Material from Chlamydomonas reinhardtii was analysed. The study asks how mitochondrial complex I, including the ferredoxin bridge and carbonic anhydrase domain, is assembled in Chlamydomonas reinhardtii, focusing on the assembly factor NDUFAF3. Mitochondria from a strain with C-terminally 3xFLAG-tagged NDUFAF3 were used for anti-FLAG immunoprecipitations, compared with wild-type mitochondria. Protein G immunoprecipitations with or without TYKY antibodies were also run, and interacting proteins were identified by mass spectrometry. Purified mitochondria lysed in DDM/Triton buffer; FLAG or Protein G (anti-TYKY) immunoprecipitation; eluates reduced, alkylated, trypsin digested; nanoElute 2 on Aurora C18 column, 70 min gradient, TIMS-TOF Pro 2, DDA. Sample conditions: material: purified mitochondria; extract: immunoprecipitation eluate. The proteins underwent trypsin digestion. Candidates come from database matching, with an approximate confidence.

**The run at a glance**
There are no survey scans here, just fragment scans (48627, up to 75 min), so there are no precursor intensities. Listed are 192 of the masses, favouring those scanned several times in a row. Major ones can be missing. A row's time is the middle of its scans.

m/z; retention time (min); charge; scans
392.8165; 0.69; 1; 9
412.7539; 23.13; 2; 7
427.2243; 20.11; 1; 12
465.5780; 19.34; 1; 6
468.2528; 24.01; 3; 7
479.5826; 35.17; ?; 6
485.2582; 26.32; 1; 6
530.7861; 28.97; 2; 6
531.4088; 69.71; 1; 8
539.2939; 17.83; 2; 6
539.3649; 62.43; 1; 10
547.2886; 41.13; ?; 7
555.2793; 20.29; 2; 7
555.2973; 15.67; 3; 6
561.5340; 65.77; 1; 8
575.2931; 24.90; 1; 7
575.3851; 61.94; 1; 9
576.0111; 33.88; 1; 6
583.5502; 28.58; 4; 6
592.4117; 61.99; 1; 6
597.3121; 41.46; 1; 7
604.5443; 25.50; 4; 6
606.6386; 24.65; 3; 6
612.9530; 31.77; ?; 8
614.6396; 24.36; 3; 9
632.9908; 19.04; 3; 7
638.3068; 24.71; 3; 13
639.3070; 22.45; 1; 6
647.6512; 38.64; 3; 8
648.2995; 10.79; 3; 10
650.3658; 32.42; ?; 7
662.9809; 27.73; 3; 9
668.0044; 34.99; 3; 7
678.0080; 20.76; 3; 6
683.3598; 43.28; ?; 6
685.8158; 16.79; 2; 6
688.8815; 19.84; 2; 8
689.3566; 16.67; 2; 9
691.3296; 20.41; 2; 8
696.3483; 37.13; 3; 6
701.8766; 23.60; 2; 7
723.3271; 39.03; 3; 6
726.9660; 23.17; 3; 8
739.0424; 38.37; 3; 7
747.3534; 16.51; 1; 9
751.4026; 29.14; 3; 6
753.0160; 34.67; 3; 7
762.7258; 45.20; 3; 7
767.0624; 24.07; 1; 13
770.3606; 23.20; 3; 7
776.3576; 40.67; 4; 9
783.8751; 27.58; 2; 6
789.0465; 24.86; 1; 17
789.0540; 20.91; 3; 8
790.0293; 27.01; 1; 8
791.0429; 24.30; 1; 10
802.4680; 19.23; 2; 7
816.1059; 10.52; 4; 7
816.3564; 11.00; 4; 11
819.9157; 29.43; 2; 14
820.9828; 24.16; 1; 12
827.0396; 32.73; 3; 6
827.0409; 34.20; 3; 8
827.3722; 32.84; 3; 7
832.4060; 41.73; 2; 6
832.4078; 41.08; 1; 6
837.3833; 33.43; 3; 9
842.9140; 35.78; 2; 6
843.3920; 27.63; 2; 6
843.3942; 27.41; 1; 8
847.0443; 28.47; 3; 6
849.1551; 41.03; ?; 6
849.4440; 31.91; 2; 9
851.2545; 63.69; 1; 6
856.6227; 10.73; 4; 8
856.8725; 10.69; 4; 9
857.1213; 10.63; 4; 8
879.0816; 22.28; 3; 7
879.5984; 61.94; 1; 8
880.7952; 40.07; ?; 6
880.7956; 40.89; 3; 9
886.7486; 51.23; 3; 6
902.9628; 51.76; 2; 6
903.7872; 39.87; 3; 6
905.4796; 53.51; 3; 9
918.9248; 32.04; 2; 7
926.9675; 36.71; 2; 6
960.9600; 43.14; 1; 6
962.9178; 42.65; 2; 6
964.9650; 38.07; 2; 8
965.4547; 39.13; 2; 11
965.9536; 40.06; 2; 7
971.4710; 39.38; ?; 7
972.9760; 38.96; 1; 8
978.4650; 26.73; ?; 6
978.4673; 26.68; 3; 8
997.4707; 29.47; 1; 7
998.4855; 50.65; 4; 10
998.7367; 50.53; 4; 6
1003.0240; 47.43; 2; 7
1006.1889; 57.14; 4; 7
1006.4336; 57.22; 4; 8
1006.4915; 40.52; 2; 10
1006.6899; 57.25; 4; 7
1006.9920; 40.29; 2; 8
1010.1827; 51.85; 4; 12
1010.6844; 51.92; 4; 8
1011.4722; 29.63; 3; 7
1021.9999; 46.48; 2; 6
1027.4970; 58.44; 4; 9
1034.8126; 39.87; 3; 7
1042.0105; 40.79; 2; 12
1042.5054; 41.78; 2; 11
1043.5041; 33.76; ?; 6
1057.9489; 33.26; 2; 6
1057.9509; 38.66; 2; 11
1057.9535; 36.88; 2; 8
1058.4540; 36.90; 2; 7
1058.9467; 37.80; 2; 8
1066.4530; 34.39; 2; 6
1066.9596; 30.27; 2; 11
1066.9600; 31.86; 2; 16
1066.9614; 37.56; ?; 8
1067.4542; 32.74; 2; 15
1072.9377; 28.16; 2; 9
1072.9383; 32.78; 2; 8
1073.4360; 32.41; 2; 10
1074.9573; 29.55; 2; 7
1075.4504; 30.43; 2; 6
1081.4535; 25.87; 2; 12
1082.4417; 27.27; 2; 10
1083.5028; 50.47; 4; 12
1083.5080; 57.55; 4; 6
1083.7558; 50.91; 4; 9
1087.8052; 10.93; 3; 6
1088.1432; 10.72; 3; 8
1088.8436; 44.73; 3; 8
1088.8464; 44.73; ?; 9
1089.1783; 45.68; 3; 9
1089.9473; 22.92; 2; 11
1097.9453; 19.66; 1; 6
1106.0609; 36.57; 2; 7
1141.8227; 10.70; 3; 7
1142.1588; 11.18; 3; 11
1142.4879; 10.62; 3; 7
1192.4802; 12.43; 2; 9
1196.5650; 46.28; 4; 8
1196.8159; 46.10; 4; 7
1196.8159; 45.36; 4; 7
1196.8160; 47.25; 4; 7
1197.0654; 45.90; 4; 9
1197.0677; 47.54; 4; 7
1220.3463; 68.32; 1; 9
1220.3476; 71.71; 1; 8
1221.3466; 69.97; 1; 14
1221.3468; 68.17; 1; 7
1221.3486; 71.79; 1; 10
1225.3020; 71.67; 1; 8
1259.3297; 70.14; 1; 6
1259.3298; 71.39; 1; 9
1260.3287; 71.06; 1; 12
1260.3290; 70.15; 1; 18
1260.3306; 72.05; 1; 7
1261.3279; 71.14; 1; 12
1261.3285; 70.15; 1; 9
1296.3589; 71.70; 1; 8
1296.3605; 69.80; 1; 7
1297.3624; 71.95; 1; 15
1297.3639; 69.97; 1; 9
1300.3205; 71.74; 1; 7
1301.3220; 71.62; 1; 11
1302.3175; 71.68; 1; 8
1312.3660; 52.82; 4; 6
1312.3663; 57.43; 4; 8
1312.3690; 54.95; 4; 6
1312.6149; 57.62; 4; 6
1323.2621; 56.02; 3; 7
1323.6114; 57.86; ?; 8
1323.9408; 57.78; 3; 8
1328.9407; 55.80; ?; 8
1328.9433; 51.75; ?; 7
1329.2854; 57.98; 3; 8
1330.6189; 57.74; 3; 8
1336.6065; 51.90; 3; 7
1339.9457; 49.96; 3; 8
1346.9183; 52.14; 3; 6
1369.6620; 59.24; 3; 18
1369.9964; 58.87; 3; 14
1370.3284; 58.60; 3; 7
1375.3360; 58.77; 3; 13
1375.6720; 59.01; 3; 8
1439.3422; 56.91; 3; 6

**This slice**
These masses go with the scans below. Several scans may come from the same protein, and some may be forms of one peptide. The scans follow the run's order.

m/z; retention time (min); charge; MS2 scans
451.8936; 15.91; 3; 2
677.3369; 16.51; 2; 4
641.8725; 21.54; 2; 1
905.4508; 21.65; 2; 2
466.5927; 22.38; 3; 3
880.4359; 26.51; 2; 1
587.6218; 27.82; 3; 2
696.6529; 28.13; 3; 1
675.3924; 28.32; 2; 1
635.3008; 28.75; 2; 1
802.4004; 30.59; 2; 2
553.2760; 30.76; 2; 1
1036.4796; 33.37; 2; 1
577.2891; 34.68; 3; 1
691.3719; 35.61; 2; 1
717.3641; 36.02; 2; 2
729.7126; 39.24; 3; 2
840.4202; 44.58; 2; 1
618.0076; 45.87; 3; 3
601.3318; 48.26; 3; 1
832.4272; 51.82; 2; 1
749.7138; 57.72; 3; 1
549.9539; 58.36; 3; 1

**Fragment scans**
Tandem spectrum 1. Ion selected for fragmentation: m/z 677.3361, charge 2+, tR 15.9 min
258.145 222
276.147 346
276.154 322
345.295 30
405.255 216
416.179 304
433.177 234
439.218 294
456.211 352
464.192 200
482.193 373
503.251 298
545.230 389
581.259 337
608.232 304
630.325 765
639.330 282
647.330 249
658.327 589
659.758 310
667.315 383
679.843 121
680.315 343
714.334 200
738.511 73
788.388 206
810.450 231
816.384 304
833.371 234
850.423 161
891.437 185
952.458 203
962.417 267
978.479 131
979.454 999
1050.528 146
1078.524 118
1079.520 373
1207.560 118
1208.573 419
First choice: GRDSEIGTYVEK
Confidence in the match: very high, 99%
Could also be: none
Peaks accounted for:
* 979.454 = b9
* 630.325 = a6
* 658.327 = b6
* 545.230 = b5
* 276.154 = y2
* 816.384 = b8
* 639.330 = y5
* 962.417 = b9-NH3
* 258.145 = y2-H2O
* 788.388 = a8
* 1050.528 = a10
* 1078.524 = b10
* 1207.560 = b11

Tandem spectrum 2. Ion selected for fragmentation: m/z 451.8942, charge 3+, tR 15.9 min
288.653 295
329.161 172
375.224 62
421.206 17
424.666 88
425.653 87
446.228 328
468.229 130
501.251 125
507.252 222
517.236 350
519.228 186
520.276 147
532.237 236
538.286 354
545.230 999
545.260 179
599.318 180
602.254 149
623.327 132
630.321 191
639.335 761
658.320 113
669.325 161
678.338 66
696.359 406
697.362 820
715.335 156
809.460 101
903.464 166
The same neutral mass as scan 1, in a different charge state and at about the same time. Shared peaks include that scan's b5, b6 and y5.
First choice: GRDSEIGTYVEK
Confidence in the match: very high, 99%
Could also be: none
Peaks accounted for:
* 545.230 = b5
* 639.335 = y5
* 696.359 = y6
* 538.286 = y4
* 517.236 = a5
* 630.321 = a6
* 329.161 = b3
* 715.335 = b7
* 520.276 = y4-H2O
* 658.320 = b6
* 678.338 = y6-H2O
* 375.224 = y3
* 421.206 = internal GTYV

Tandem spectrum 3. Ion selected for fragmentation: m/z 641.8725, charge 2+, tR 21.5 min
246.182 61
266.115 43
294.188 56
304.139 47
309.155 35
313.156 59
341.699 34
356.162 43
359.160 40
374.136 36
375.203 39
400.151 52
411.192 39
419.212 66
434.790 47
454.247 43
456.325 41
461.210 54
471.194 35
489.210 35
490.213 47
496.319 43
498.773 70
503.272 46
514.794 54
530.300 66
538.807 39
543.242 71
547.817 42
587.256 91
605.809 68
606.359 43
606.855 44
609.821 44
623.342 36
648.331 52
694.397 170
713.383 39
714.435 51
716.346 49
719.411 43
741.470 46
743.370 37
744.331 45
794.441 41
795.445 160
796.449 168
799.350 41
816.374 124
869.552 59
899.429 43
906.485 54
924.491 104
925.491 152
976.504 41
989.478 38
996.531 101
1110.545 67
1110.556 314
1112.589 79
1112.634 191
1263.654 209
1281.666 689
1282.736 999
First choice: AVEDKNLGPLVK
Confidence in the match: high, 90%
Could also be: none
Peaks accounted for:
* 1112.634 = y10
* 924.491 = b9
* 246.182 = y2
* 906.485 = b9-H2O
* 434.790 = y8++
* 606.855 = y11++ iso1
* 496.319 = y5-NH3
* 606.359 = y11++
* 547.817 = y10-H2O++
* 456.325 = y4

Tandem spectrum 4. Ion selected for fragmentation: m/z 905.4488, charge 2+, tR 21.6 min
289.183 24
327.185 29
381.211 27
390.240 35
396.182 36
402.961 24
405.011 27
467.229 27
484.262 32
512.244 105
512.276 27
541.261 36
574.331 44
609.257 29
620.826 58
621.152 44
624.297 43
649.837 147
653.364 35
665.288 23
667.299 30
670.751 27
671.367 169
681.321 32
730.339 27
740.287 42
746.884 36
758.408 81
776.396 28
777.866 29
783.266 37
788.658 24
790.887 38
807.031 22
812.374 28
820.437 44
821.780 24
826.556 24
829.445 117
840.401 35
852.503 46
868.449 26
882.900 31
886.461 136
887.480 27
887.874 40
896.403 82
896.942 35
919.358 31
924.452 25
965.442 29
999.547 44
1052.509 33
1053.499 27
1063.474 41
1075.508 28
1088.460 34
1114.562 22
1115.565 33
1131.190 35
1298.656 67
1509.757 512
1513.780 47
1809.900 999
First choice: TAGAPNPSDLGASPPSTAAK
Confidence in the match: very high, 99%
Could also be: none
Peaks accounted for:
* 1809.900 = precursor
* 1509.757 = y16
* 671.367 = y7
* 649.837 = y14++
* 886.461 = y10
* 829.445 = y9
* 512.244 = b6
* 758.408 = y8
* 1298.656 = y14
* 999.547 = y11
* 624.297 = internal PNPSDL
* 790.887 = y17++
* 541.261 = internal PSDLGA
* 896.942 = precursor-NH3++
* 390.240 = y4
* 653.364 = y7-H2O
* 1052.509 = b12
* 868.449 = y10-H2O
* 924.452 = b10
* 289.183 = y3
* 1114.562 = y12

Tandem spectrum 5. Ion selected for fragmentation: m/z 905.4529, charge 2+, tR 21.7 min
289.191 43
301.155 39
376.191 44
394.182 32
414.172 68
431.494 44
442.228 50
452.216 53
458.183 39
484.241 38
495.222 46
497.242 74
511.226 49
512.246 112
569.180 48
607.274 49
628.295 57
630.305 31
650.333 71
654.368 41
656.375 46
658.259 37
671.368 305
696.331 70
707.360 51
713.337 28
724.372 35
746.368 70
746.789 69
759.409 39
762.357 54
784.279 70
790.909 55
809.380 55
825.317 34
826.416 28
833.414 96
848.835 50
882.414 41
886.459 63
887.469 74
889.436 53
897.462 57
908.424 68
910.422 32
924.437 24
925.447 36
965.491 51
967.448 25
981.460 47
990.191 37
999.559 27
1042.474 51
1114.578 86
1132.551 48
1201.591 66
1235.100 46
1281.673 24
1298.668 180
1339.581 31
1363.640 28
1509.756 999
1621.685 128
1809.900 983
The same precursor as scan 4 and at about the same time. Shared peaks include that scan's b10, y3, y7, y10, y11, y12, y14 and y16.
First choice: TAGAPNPSDLGASPPSTAAK
Confidence in the match: very high, 99%
Could also be: none
Peaks accounted for:
* 1509.756 = y16
* 1809.900 = precursor
* 671.368 = y7
* 1298.668 = y14
* 512.246 = b6
* 1114.578 = y12
* 746.368 = y16-H2O++
* 696.331 = b8
* 1201.591 = y13
* 886.459 = y10
* 790.909 = y17++
* 981.460 = b11
* 495.222 = b6-NH3
* 289.191 = y3
* 301.155 = b4
* 999.559 = y11
* 924.437 = b10

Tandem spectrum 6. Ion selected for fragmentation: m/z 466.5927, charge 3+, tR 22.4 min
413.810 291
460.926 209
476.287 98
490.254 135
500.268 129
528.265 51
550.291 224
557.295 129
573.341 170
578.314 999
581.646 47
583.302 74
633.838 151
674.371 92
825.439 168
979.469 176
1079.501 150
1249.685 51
First choice: LEPRPMTPTSLR
Confidence in the match: high, 90%
Could also be: none
Peaks accounted for:
* 578.314 = y10++
* 460.926 = precursor-NH3+++
* 573.341 = y5
* 825.439 = b7
* 633.838 = y11-H2O++
* 476.287 = y4

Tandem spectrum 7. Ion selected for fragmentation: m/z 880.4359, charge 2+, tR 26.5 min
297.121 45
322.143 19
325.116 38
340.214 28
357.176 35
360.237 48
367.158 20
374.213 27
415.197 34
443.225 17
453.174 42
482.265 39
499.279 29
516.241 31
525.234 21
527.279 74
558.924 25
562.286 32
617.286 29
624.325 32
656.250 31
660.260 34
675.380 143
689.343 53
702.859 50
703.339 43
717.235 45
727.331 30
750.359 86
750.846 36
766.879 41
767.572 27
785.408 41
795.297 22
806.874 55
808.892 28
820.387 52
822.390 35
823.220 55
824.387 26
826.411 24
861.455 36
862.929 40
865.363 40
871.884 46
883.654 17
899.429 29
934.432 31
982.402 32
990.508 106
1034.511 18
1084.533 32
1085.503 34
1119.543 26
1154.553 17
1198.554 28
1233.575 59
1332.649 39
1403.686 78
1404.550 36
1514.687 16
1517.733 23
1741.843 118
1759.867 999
First choice: LNEAVNEEWLSDKGR
Confidence in the match: very high, 99%
Could also be: none
Peaks accounted for:
* 1759.867 = precursor
* 675.380 = y6
* 990.508 = y8
* 1403.686 = y12
* 527.279 = b5
* 1233.575 = y10
* 360.237 = y3
* 766.879 = y13++
* 1332.649 = y11
* 861.455 = y7
* 357.176 = b3
* 1085.503 = b9
* 562.286 = y5
* 516.241 = internal EWLS
* 617.286 = y10++
* 1198.554 = b10
* 1119.543 = y9

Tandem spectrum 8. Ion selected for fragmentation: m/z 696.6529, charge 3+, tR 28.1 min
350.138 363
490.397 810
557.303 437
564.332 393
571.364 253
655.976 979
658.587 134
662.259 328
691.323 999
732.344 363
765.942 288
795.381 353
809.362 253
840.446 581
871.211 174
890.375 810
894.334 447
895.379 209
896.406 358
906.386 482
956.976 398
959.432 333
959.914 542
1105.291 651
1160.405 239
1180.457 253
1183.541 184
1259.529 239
First choice: GLGAGDLAHEGGFSDM[+15.9949]PADVR
Confidence in the match: high, 90%
Could also be: none
Peaks accounted for:
* 906.386 = y8
* 557.303 = y5
* 959.432 = y19++
* 809.362 = y15++
* 895.379 = y17++

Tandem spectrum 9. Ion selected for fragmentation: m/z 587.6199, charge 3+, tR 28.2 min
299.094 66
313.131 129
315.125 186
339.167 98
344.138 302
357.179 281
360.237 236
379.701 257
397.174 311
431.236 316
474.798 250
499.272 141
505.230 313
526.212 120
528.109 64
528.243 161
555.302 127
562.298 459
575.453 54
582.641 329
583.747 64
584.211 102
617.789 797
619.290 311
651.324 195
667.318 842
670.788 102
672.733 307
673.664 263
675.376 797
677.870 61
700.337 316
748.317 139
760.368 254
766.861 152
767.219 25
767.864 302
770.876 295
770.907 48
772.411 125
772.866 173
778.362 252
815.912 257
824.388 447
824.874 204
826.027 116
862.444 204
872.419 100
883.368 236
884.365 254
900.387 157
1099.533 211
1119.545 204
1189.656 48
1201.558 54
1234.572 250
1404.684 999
Relative to scan 7, this peptide measures about 0.98 Da heavier. The peaks in common include that scan's b3, y3, y5, y6 and y9. Moved by the same mass, divided by the ion's charge: scan 7's y10 to 1234.572, y10++ to 617.789, y12 to 1404.684.
First choice: LNEAVN[+0.9840]EEWLSDKGR
Confidence in the match: very high, 98%
Could also be: none
Peaks accounted for:
* 1404.684 = y12
* 667.318 = y11++
* 617.789 = y10++
* 675.376 = y6
* 562.298 = y5
* 824.388 = y14++
* 431.236 = y7++
* 357.179 = b3
* 884.365 = b8-NH3 iso1
* 1234.572 = y10
* 360.237 = y3
* 883.368 = b8-NH3
* 1119.545 = y9
* 900.387 = b8
* 339.167 = b3-H2O

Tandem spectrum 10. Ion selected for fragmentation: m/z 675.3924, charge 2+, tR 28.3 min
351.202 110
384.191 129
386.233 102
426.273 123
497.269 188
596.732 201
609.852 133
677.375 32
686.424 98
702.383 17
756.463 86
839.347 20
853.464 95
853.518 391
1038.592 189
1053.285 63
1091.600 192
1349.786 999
First choice: LPTGQPAPGTLGIK
Confidence in the match: low, 60%
Could also be: none
Peaks accounted for:
* 1349.786 = precursor
* 853.518 = y9
* 1038.592 = y11
* 497.269 = b5
* 609.852 = y13-H2O++
* 384.191 = internal PTGQ
* 351.202 = b4-H2O
* 756.463 = y8

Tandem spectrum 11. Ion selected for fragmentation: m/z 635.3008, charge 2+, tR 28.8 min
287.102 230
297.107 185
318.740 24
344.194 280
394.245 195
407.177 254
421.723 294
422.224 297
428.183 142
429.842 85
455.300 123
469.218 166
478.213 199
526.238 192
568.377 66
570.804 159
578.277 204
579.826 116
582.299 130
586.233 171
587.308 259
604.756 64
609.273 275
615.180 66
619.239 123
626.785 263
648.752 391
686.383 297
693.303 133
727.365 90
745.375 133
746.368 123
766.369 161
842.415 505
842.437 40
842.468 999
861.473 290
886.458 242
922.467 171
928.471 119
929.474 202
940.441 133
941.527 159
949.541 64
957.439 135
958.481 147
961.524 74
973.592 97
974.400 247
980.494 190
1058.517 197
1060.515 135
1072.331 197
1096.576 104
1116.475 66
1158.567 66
First choice: NPTDPYLMYR
Confidence in the match: very high, 99%
Could also be: none
Peaks accounted for:
* 842.415 = y6
* 422.224 = y6++ iso1
* 421.723 = y6++
* 626.785 = precursor-NH3++
* 578.277 = y9++
* 1058.517 = y8
* 469.218 = y3
* 428.183 = b4
* 957.439 = y7
* 745.375 = y5
* 940.441 = y7-NH3
* 582.299 = y4

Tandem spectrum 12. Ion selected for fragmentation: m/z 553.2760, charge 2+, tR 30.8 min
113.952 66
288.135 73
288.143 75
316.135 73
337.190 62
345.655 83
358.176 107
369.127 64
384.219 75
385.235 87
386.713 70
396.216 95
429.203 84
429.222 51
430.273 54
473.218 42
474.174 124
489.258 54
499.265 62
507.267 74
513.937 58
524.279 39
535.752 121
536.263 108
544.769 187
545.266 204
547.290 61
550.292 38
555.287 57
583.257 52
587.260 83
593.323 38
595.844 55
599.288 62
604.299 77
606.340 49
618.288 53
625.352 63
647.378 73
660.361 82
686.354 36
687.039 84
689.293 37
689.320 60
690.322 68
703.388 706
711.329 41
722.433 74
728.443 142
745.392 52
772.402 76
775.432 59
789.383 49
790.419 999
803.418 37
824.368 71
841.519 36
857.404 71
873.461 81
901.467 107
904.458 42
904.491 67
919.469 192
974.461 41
First choice: WESPVFNAR
Confidence in the match: very high, 99%
Could also be: none
Peaks accounted for:
* 790.419 = y7
* 703.388 = y6
* 545.266 = precursor-NH3++ iso1
* 919.469 = y8
* 544.769 = precursor-NH3++
* 901.467 = y8-H2O
* 772.402 = y7-H2O
* 507.267 = y4
* 316.135 = b2
* 288.135 = a2
* 386.713 = y7-H2O++
* 599.288 = b5
* 489.258 = y4-H2O
* 606.340 = y5
* 686.354 = y6-NH3

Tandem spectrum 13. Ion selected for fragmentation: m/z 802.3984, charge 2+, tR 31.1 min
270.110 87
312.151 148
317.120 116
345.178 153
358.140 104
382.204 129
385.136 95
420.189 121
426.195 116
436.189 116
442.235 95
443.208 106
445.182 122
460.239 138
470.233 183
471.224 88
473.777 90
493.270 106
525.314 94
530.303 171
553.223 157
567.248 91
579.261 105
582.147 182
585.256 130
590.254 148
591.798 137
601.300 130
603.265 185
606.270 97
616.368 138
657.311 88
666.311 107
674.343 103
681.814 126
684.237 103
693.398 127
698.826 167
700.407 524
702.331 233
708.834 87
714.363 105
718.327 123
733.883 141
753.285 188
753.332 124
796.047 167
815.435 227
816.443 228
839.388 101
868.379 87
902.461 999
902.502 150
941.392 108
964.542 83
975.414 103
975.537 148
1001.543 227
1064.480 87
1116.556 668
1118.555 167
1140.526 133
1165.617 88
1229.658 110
First choice: GTESIDVSDGLGANIR
Confidence in the match: high, 90%
Could also be: none
Peaks accounted for:
* 902.461 = y9
* 1116.556 = y11
* 700.407 = y7
* 702.331 = b7
* 816.443 = y8 iso1
* 815.435 = y8
* 1001.543 = y10
* 603.265 = b6
* 470.233 = b5-H2O
* 530.303 = y5
* 585.256 = b6-H2O
* 1229.658 = y12
* 714.363 = y14-H2O++
* 270.110 = b3-H2O

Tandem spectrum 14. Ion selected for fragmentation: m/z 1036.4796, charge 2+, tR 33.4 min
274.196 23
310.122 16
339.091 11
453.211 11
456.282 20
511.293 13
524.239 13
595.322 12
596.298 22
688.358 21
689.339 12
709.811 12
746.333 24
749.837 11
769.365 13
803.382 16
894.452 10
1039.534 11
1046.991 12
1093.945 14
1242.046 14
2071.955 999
First choice: GLGAGDLAHEGGFSDMPADVR
Confidence in the match: low, 60%
Could also be: none
Peaks accounted for:
* 2071.955 = precursor
* 688.358 = y6
* 803.382 = y7
* 453.211 = b6-H2O

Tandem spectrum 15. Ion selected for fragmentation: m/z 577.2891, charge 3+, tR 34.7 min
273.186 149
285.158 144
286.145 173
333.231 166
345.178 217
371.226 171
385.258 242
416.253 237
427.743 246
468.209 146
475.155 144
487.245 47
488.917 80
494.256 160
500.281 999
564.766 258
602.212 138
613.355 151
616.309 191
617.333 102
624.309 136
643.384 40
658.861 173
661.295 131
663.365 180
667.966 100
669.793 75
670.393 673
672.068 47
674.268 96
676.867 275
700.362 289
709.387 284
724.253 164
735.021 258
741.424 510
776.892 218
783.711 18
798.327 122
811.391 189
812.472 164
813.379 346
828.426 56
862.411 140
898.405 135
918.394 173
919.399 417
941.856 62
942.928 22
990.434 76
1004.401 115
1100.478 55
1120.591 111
First choice: GSSVLQAC[+57.0215]DAAGIDIPR
Confidence in the match: high, 90%
Could also be: none
Peaks accounted for:
* 500.281 = y4
* 670.393 = y6
* 741.424 = y7
* 700.362 = y13++
* 385.258 = y3
* 918.394 = b9
* 812.472 = y8
* 613.355 = y5
* 1100.478 = b12-NH3

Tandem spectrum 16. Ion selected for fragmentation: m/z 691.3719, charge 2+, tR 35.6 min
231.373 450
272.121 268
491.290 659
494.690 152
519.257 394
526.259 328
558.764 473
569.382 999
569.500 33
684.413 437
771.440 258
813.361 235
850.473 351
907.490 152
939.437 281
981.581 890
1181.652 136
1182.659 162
First choice: EAAEPLSDPLLAR
Confidence in the match: very high, 99%
Could also be: none
Peaks accounted for:
* 569.382 = y5
* 981.581 = y9
* 491.290 = y9++
* 684.413 = y6
* 272.121 = b3
* 771.440 = y7
* 813.361 = b8
* 1182.659 = y11 iso1
* 1181.652 = y11

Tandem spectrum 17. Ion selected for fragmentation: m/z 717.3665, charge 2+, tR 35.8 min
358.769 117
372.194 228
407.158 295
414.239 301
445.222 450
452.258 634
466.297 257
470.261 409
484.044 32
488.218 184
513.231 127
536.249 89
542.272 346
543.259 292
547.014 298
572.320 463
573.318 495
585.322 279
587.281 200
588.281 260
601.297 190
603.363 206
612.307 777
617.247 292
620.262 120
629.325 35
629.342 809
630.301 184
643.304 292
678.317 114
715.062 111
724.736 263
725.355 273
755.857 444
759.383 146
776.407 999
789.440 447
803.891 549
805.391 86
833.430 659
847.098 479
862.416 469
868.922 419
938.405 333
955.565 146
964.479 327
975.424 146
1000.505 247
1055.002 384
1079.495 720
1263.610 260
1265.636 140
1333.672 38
First choice: VAALDMGFGPSAAAR
Confidence in the match: very high, 99%
Could also be: none
Peaks accounted for:
* 776.407 = y8
* 629.342 = y7
* 612.307 = y7-NH3
* 1079.495 = y11
* 833.430 = y9
* 452.258 = b5-H2O
* 862.416 = b9
* 572.320 = y6
* 470.261 = b5
* 964.479 = y10
* 588.281 = y12-NH3++
* 1263.610 = y13
* 601.297 = b6
* 759.383 = y8-NH3
* 805.391 = b8

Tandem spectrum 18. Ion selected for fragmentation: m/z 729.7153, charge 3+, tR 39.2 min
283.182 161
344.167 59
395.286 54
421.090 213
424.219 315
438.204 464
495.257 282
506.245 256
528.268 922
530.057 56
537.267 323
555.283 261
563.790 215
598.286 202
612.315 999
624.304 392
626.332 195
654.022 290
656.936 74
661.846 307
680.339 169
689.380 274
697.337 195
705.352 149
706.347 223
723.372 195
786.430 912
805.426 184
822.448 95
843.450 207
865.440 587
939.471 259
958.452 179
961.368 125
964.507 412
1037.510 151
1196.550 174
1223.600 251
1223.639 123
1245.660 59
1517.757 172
First choice: AAPAPGDVSVVPAPDGPGVTAWR
Confidence in the match: high, 90%
Could also be: none
Peaks accounted for:
* 612.315 = y12++
* 528.268 = y10++
* 786.430 = y7
* 865.440 = b10
* 964.507 = b11
* 537.267 = internal PAPGDV
* 661.846 = y13++
* 689.380 = y6
* 555.283 = y11-NH3++
* 1223.600 = y12
* 563.790 = y11++
* 843.450 = y8
* 1037.510 = y10-H2O
* 344.167 = y2-NH3

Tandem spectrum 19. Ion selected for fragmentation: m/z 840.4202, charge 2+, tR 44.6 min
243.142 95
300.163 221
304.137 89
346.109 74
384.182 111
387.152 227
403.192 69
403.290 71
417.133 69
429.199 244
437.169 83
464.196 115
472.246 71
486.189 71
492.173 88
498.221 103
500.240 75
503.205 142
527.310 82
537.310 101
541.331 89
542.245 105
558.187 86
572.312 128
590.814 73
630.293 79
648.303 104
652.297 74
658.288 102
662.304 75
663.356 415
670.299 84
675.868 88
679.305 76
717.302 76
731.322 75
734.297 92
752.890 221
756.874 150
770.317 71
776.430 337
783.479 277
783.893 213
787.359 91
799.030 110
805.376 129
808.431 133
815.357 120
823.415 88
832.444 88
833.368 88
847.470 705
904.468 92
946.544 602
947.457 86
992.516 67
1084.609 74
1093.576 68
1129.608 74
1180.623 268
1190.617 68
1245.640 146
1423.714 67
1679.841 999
First choice: LADAESM[+15.9949]VALM[+15.9949]DLLR
Confidence in the match: very high, 99%
Could also be: none
Peaks accounted for:
* 1679.841 = precursor
* 847.470 = y7
* 946.544 = y8
* 663.356 = y5
* 776.430 = y6
* 783.479 = y7-CH4SO
* 1180.623 = y10
* 387.152 = internal ADAE
* 783.893 = y14++
* 808.431 = precursor-CH4SO++
* 805.376 = a8
* 815.357 = b8-H2O
* 734.297 = b7
* 833.368 = b8
* 500.240 = b5
* 590.814 = y10++
* 472.246 = a5
* 1093.576 = y9

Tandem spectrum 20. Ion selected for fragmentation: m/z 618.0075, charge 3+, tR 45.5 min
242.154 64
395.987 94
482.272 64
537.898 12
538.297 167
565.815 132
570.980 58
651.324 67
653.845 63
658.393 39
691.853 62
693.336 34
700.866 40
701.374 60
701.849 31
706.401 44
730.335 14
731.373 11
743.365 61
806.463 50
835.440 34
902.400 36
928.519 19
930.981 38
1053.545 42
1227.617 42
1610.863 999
First choice: AAVPLVGDAREDWAILR
Confidence in the match: high, 90%
Could also be: none
Peaks accounted for:
* 1610.863 = y14
* 651.324 = y11++
* 242.154 = b3
* 691.853 = y12-H2O++
* 701.374 = y12++ iso1
* 1227.617 = y10-NH3
* 700.866 = y12++
* 658.393 = y5

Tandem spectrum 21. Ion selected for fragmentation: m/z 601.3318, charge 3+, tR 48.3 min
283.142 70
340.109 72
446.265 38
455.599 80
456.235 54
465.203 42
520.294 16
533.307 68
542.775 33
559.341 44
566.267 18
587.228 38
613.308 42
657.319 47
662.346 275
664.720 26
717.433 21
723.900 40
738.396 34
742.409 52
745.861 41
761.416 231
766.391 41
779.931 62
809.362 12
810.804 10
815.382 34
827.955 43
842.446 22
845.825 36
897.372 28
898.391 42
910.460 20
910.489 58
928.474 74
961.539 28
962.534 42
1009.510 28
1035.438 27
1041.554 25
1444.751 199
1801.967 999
First choice: FPLPDSIASIVEEKTR
Confidence in the match: very high, 99%
Could also be: none
Peaks accounted for:
* 1801.967 = precursor
* 662.346 = y5
* 761.416 = y6
* 1444.751 = y13
* 928.474 = b9
* 533.307 = y4
* 657.319 = b6
* 827.955 = y15++
* 961.539 = y8
* 1041.554 = b10
* 910.460 = b9-H2O

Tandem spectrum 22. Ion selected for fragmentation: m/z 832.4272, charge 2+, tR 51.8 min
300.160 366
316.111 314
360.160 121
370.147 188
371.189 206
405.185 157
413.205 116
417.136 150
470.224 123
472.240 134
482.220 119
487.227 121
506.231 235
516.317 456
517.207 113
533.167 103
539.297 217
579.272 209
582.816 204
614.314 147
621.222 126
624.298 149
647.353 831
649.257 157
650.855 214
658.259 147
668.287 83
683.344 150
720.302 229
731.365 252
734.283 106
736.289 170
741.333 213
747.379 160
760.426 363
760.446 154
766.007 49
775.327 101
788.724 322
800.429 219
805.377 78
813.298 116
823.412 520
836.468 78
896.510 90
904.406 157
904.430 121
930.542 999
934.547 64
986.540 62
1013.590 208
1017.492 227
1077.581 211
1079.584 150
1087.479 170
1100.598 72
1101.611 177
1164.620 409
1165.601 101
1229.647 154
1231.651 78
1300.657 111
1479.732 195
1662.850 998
Against scan 19, the neutral mass is about 15.99 Da lighter. Moved by the same mass, divided by the ion's charge: that scan's y6 to 760.446, y8 to 930.542, y9 to 1077.581, y10 to 1164.620, y10++ to 582.816.
First choice: LADAESM[+15.9949]VALMDLLR
Confidence in the match: very high, 99%
Could also be: none
Peaks accounted for:
* 930.542 = y8
* 647.353 = y5
* 823.412 = precursor-H2O++
* 516.317 = y4
* 1164.620 = y10
* 300.160 = b3
* 731.365 = y13-H2O++
* 1017.492 = b10
* 800.429 = precursor-CH4SO++
* 539.297 = y9++
* 1077.581 = y9
* 1013.590 = y9-CH4SO
* 371.189 = b4
* 582.816 = y10++
* 1479.732 = y13
* 405.185 = internal SM[+15.9949]VA
* 904.406 = b9
* 760.446 = y6
* 360.160 = internal LMD
* 482.220 = b5-H2O

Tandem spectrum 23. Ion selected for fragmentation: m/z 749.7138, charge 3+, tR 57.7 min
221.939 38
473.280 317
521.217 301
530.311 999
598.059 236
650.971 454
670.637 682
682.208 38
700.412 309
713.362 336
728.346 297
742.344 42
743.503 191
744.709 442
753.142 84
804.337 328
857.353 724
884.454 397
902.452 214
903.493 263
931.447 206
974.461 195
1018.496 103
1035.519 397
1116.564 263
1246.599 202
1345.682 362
Against scan 13, the neutral mass is about 643.34 Da heavier. Shared peaks include that scan's y5, y7, y9 and y11. Moved by the same mass: scan 13's b6 to 1246.599 (b11 here), b7 to 1345.682 (b12 here).
First choice: SWELKGTESIDVSDGLGANIR
Confidence in the match: high, 90%
Could also be: none
Peaks accounted for:
* 530.311 = y5
* 884.454 = y9-H2O
* 1345.682 = b12
* 473.280 = y4
* 700.412 = y7
* 1116.564 = y11
* 902.452 = y9
* 931.447 = b8
* 1246.599 = b11
* 1018.496 = b9

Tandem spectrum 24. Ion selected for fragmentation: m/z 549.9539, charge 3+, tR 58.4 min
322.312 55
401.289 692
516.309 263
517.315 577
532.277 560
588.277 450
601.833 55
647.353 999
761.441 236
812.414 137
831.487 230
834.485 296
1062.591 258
First choice: LADAESMVALMDLLR
Confidence in the match: high, 90%
Could also be: none
Peaks accounted for:
* 647.353 = y5
* 401.289 = y3
* 516.309 = y4
* 831.487 = y7

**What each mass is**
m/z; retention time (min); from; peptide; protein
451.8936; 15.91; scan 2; GRDSEIGTYVEK; Uncharacterized protein (A8IVJ7)
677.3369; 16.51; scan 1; GRDSEIGTYVEK; Uncharacterized protein (A8IVJ7)
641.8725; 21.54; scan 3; AVEDKNLGPLVK; Uncharacterized protein (A8IVJ7)
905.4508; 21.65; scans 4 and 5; TAGAPNPSDLGASPPSTAAK; type II protein arginine methyltransferase (A0A2K3D0M3)
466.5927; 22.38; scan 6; LEPRPMTPTSLR; Large ribosomal subunit protein uL3m (A0A2K3E681)
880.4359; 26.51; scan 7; LNEAVNEEWLSDKGR; Uncharacterized protein (A8IVJ7)
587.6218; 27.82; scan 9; LNEAVN[+0.9840]EEWLSDKGR; Uncharacterized protein (A8IVJ7)
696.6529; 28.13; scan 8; GLGAGDLAHEGGFSDM[+15.9949]PADVR; Uncharacterized protein (A8IVJ7)
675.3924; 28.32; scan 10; LPTGQPAPGTLGIK (uncertain); type II protein arginine methyltransferase (A0A2K3D0M3), if the peptide is right
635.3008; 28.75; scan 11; NPTDPYLMYR; Large ribosomal subunit protein uL3m (A0A2K3E681)
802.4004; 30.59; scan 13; GTESIDVSDGLGANIR; Uncharacterized protein (A8IVJ7)
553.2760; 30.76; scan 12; WESPVFNAR; Uncharacterized protein (A8IVJ7)
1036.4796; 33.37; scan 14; GLGAGDLAHEGGFSDMPADVR (uncertain); Uncharacterized protein (A8IVJ7), if the peptide is right
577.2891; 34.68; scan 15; GSSVLQAC[+57.0215]DAAGIDIPR; Uncharacterized protein (A8IVJ7)
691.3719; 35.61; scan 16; EAAEPLSDPLLAR; type II protein arginine methyltransferase (A0A2K3D0M3)
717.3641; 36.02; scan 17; VAALDMGFGPSAAAR; Uncharacterized protein (A8IVJ7)
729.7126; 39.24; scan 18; AAPAPGDVSVVPAPDGPGVTAWR; Large ribosomal subunit protein uL3m (A0A2K3E681)
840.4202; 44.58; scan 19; LADAESM[+15.9949]VALM[+15.9949]DLLR; Uncharacterized protein (A8IVJ7)
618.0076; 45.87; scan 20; AAVPLVGDAREDWAILR; Uncharacterized protein (A8IVJ7)
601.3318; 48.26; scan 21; FPLPDSIASIVEEKTR; Large ribosomal subunit protein uL3m (A0A2K3E681)
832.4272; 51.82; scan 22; LADAESM[+15.9949]VALMDLLR; Uncharacterized protein (A8IVJ7)
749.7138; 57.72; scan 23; SWELKGTESIDVSDGLGANIR; Uncharacterized protein (A8IVJ7)
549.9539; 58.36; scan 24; LADAESMVALMDLLR; Uncharacterized protein (A8IVJ7)

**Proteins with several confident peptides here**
- Scans 1, 2, 3, 7, 8, 9, 12, 13, 15, 17, 19, 20, 22, 23 and 24: 11 peptides of Uncharacterized protein (CHLRE_12g535950v5, A8IVJ7). These scans cover residues 65-81, 178-189, 220-231, 261-281, 296-310, 363-398, 425-433, 535-549 and 622-638 of its 733 residues. Scan 14 may belong here too.
- Scans 4, 5 and 16: 2 peptides of type II protein arginine methyltransferase (CHLRE_13g584700v5, A0A2K3D0M3). These scans cover residues 82-101 and 473-485 of its 843 residues. Scan 10 may belong here too.
- Scans 6, 11, 18 and 21: 4 peptides of Large ribosomal subunit protein uL3m (CHLRE_01g022250v5, A0A2K3E681). These scans cover residues 98-113, 128-139 and 371-403 of its 417 residues.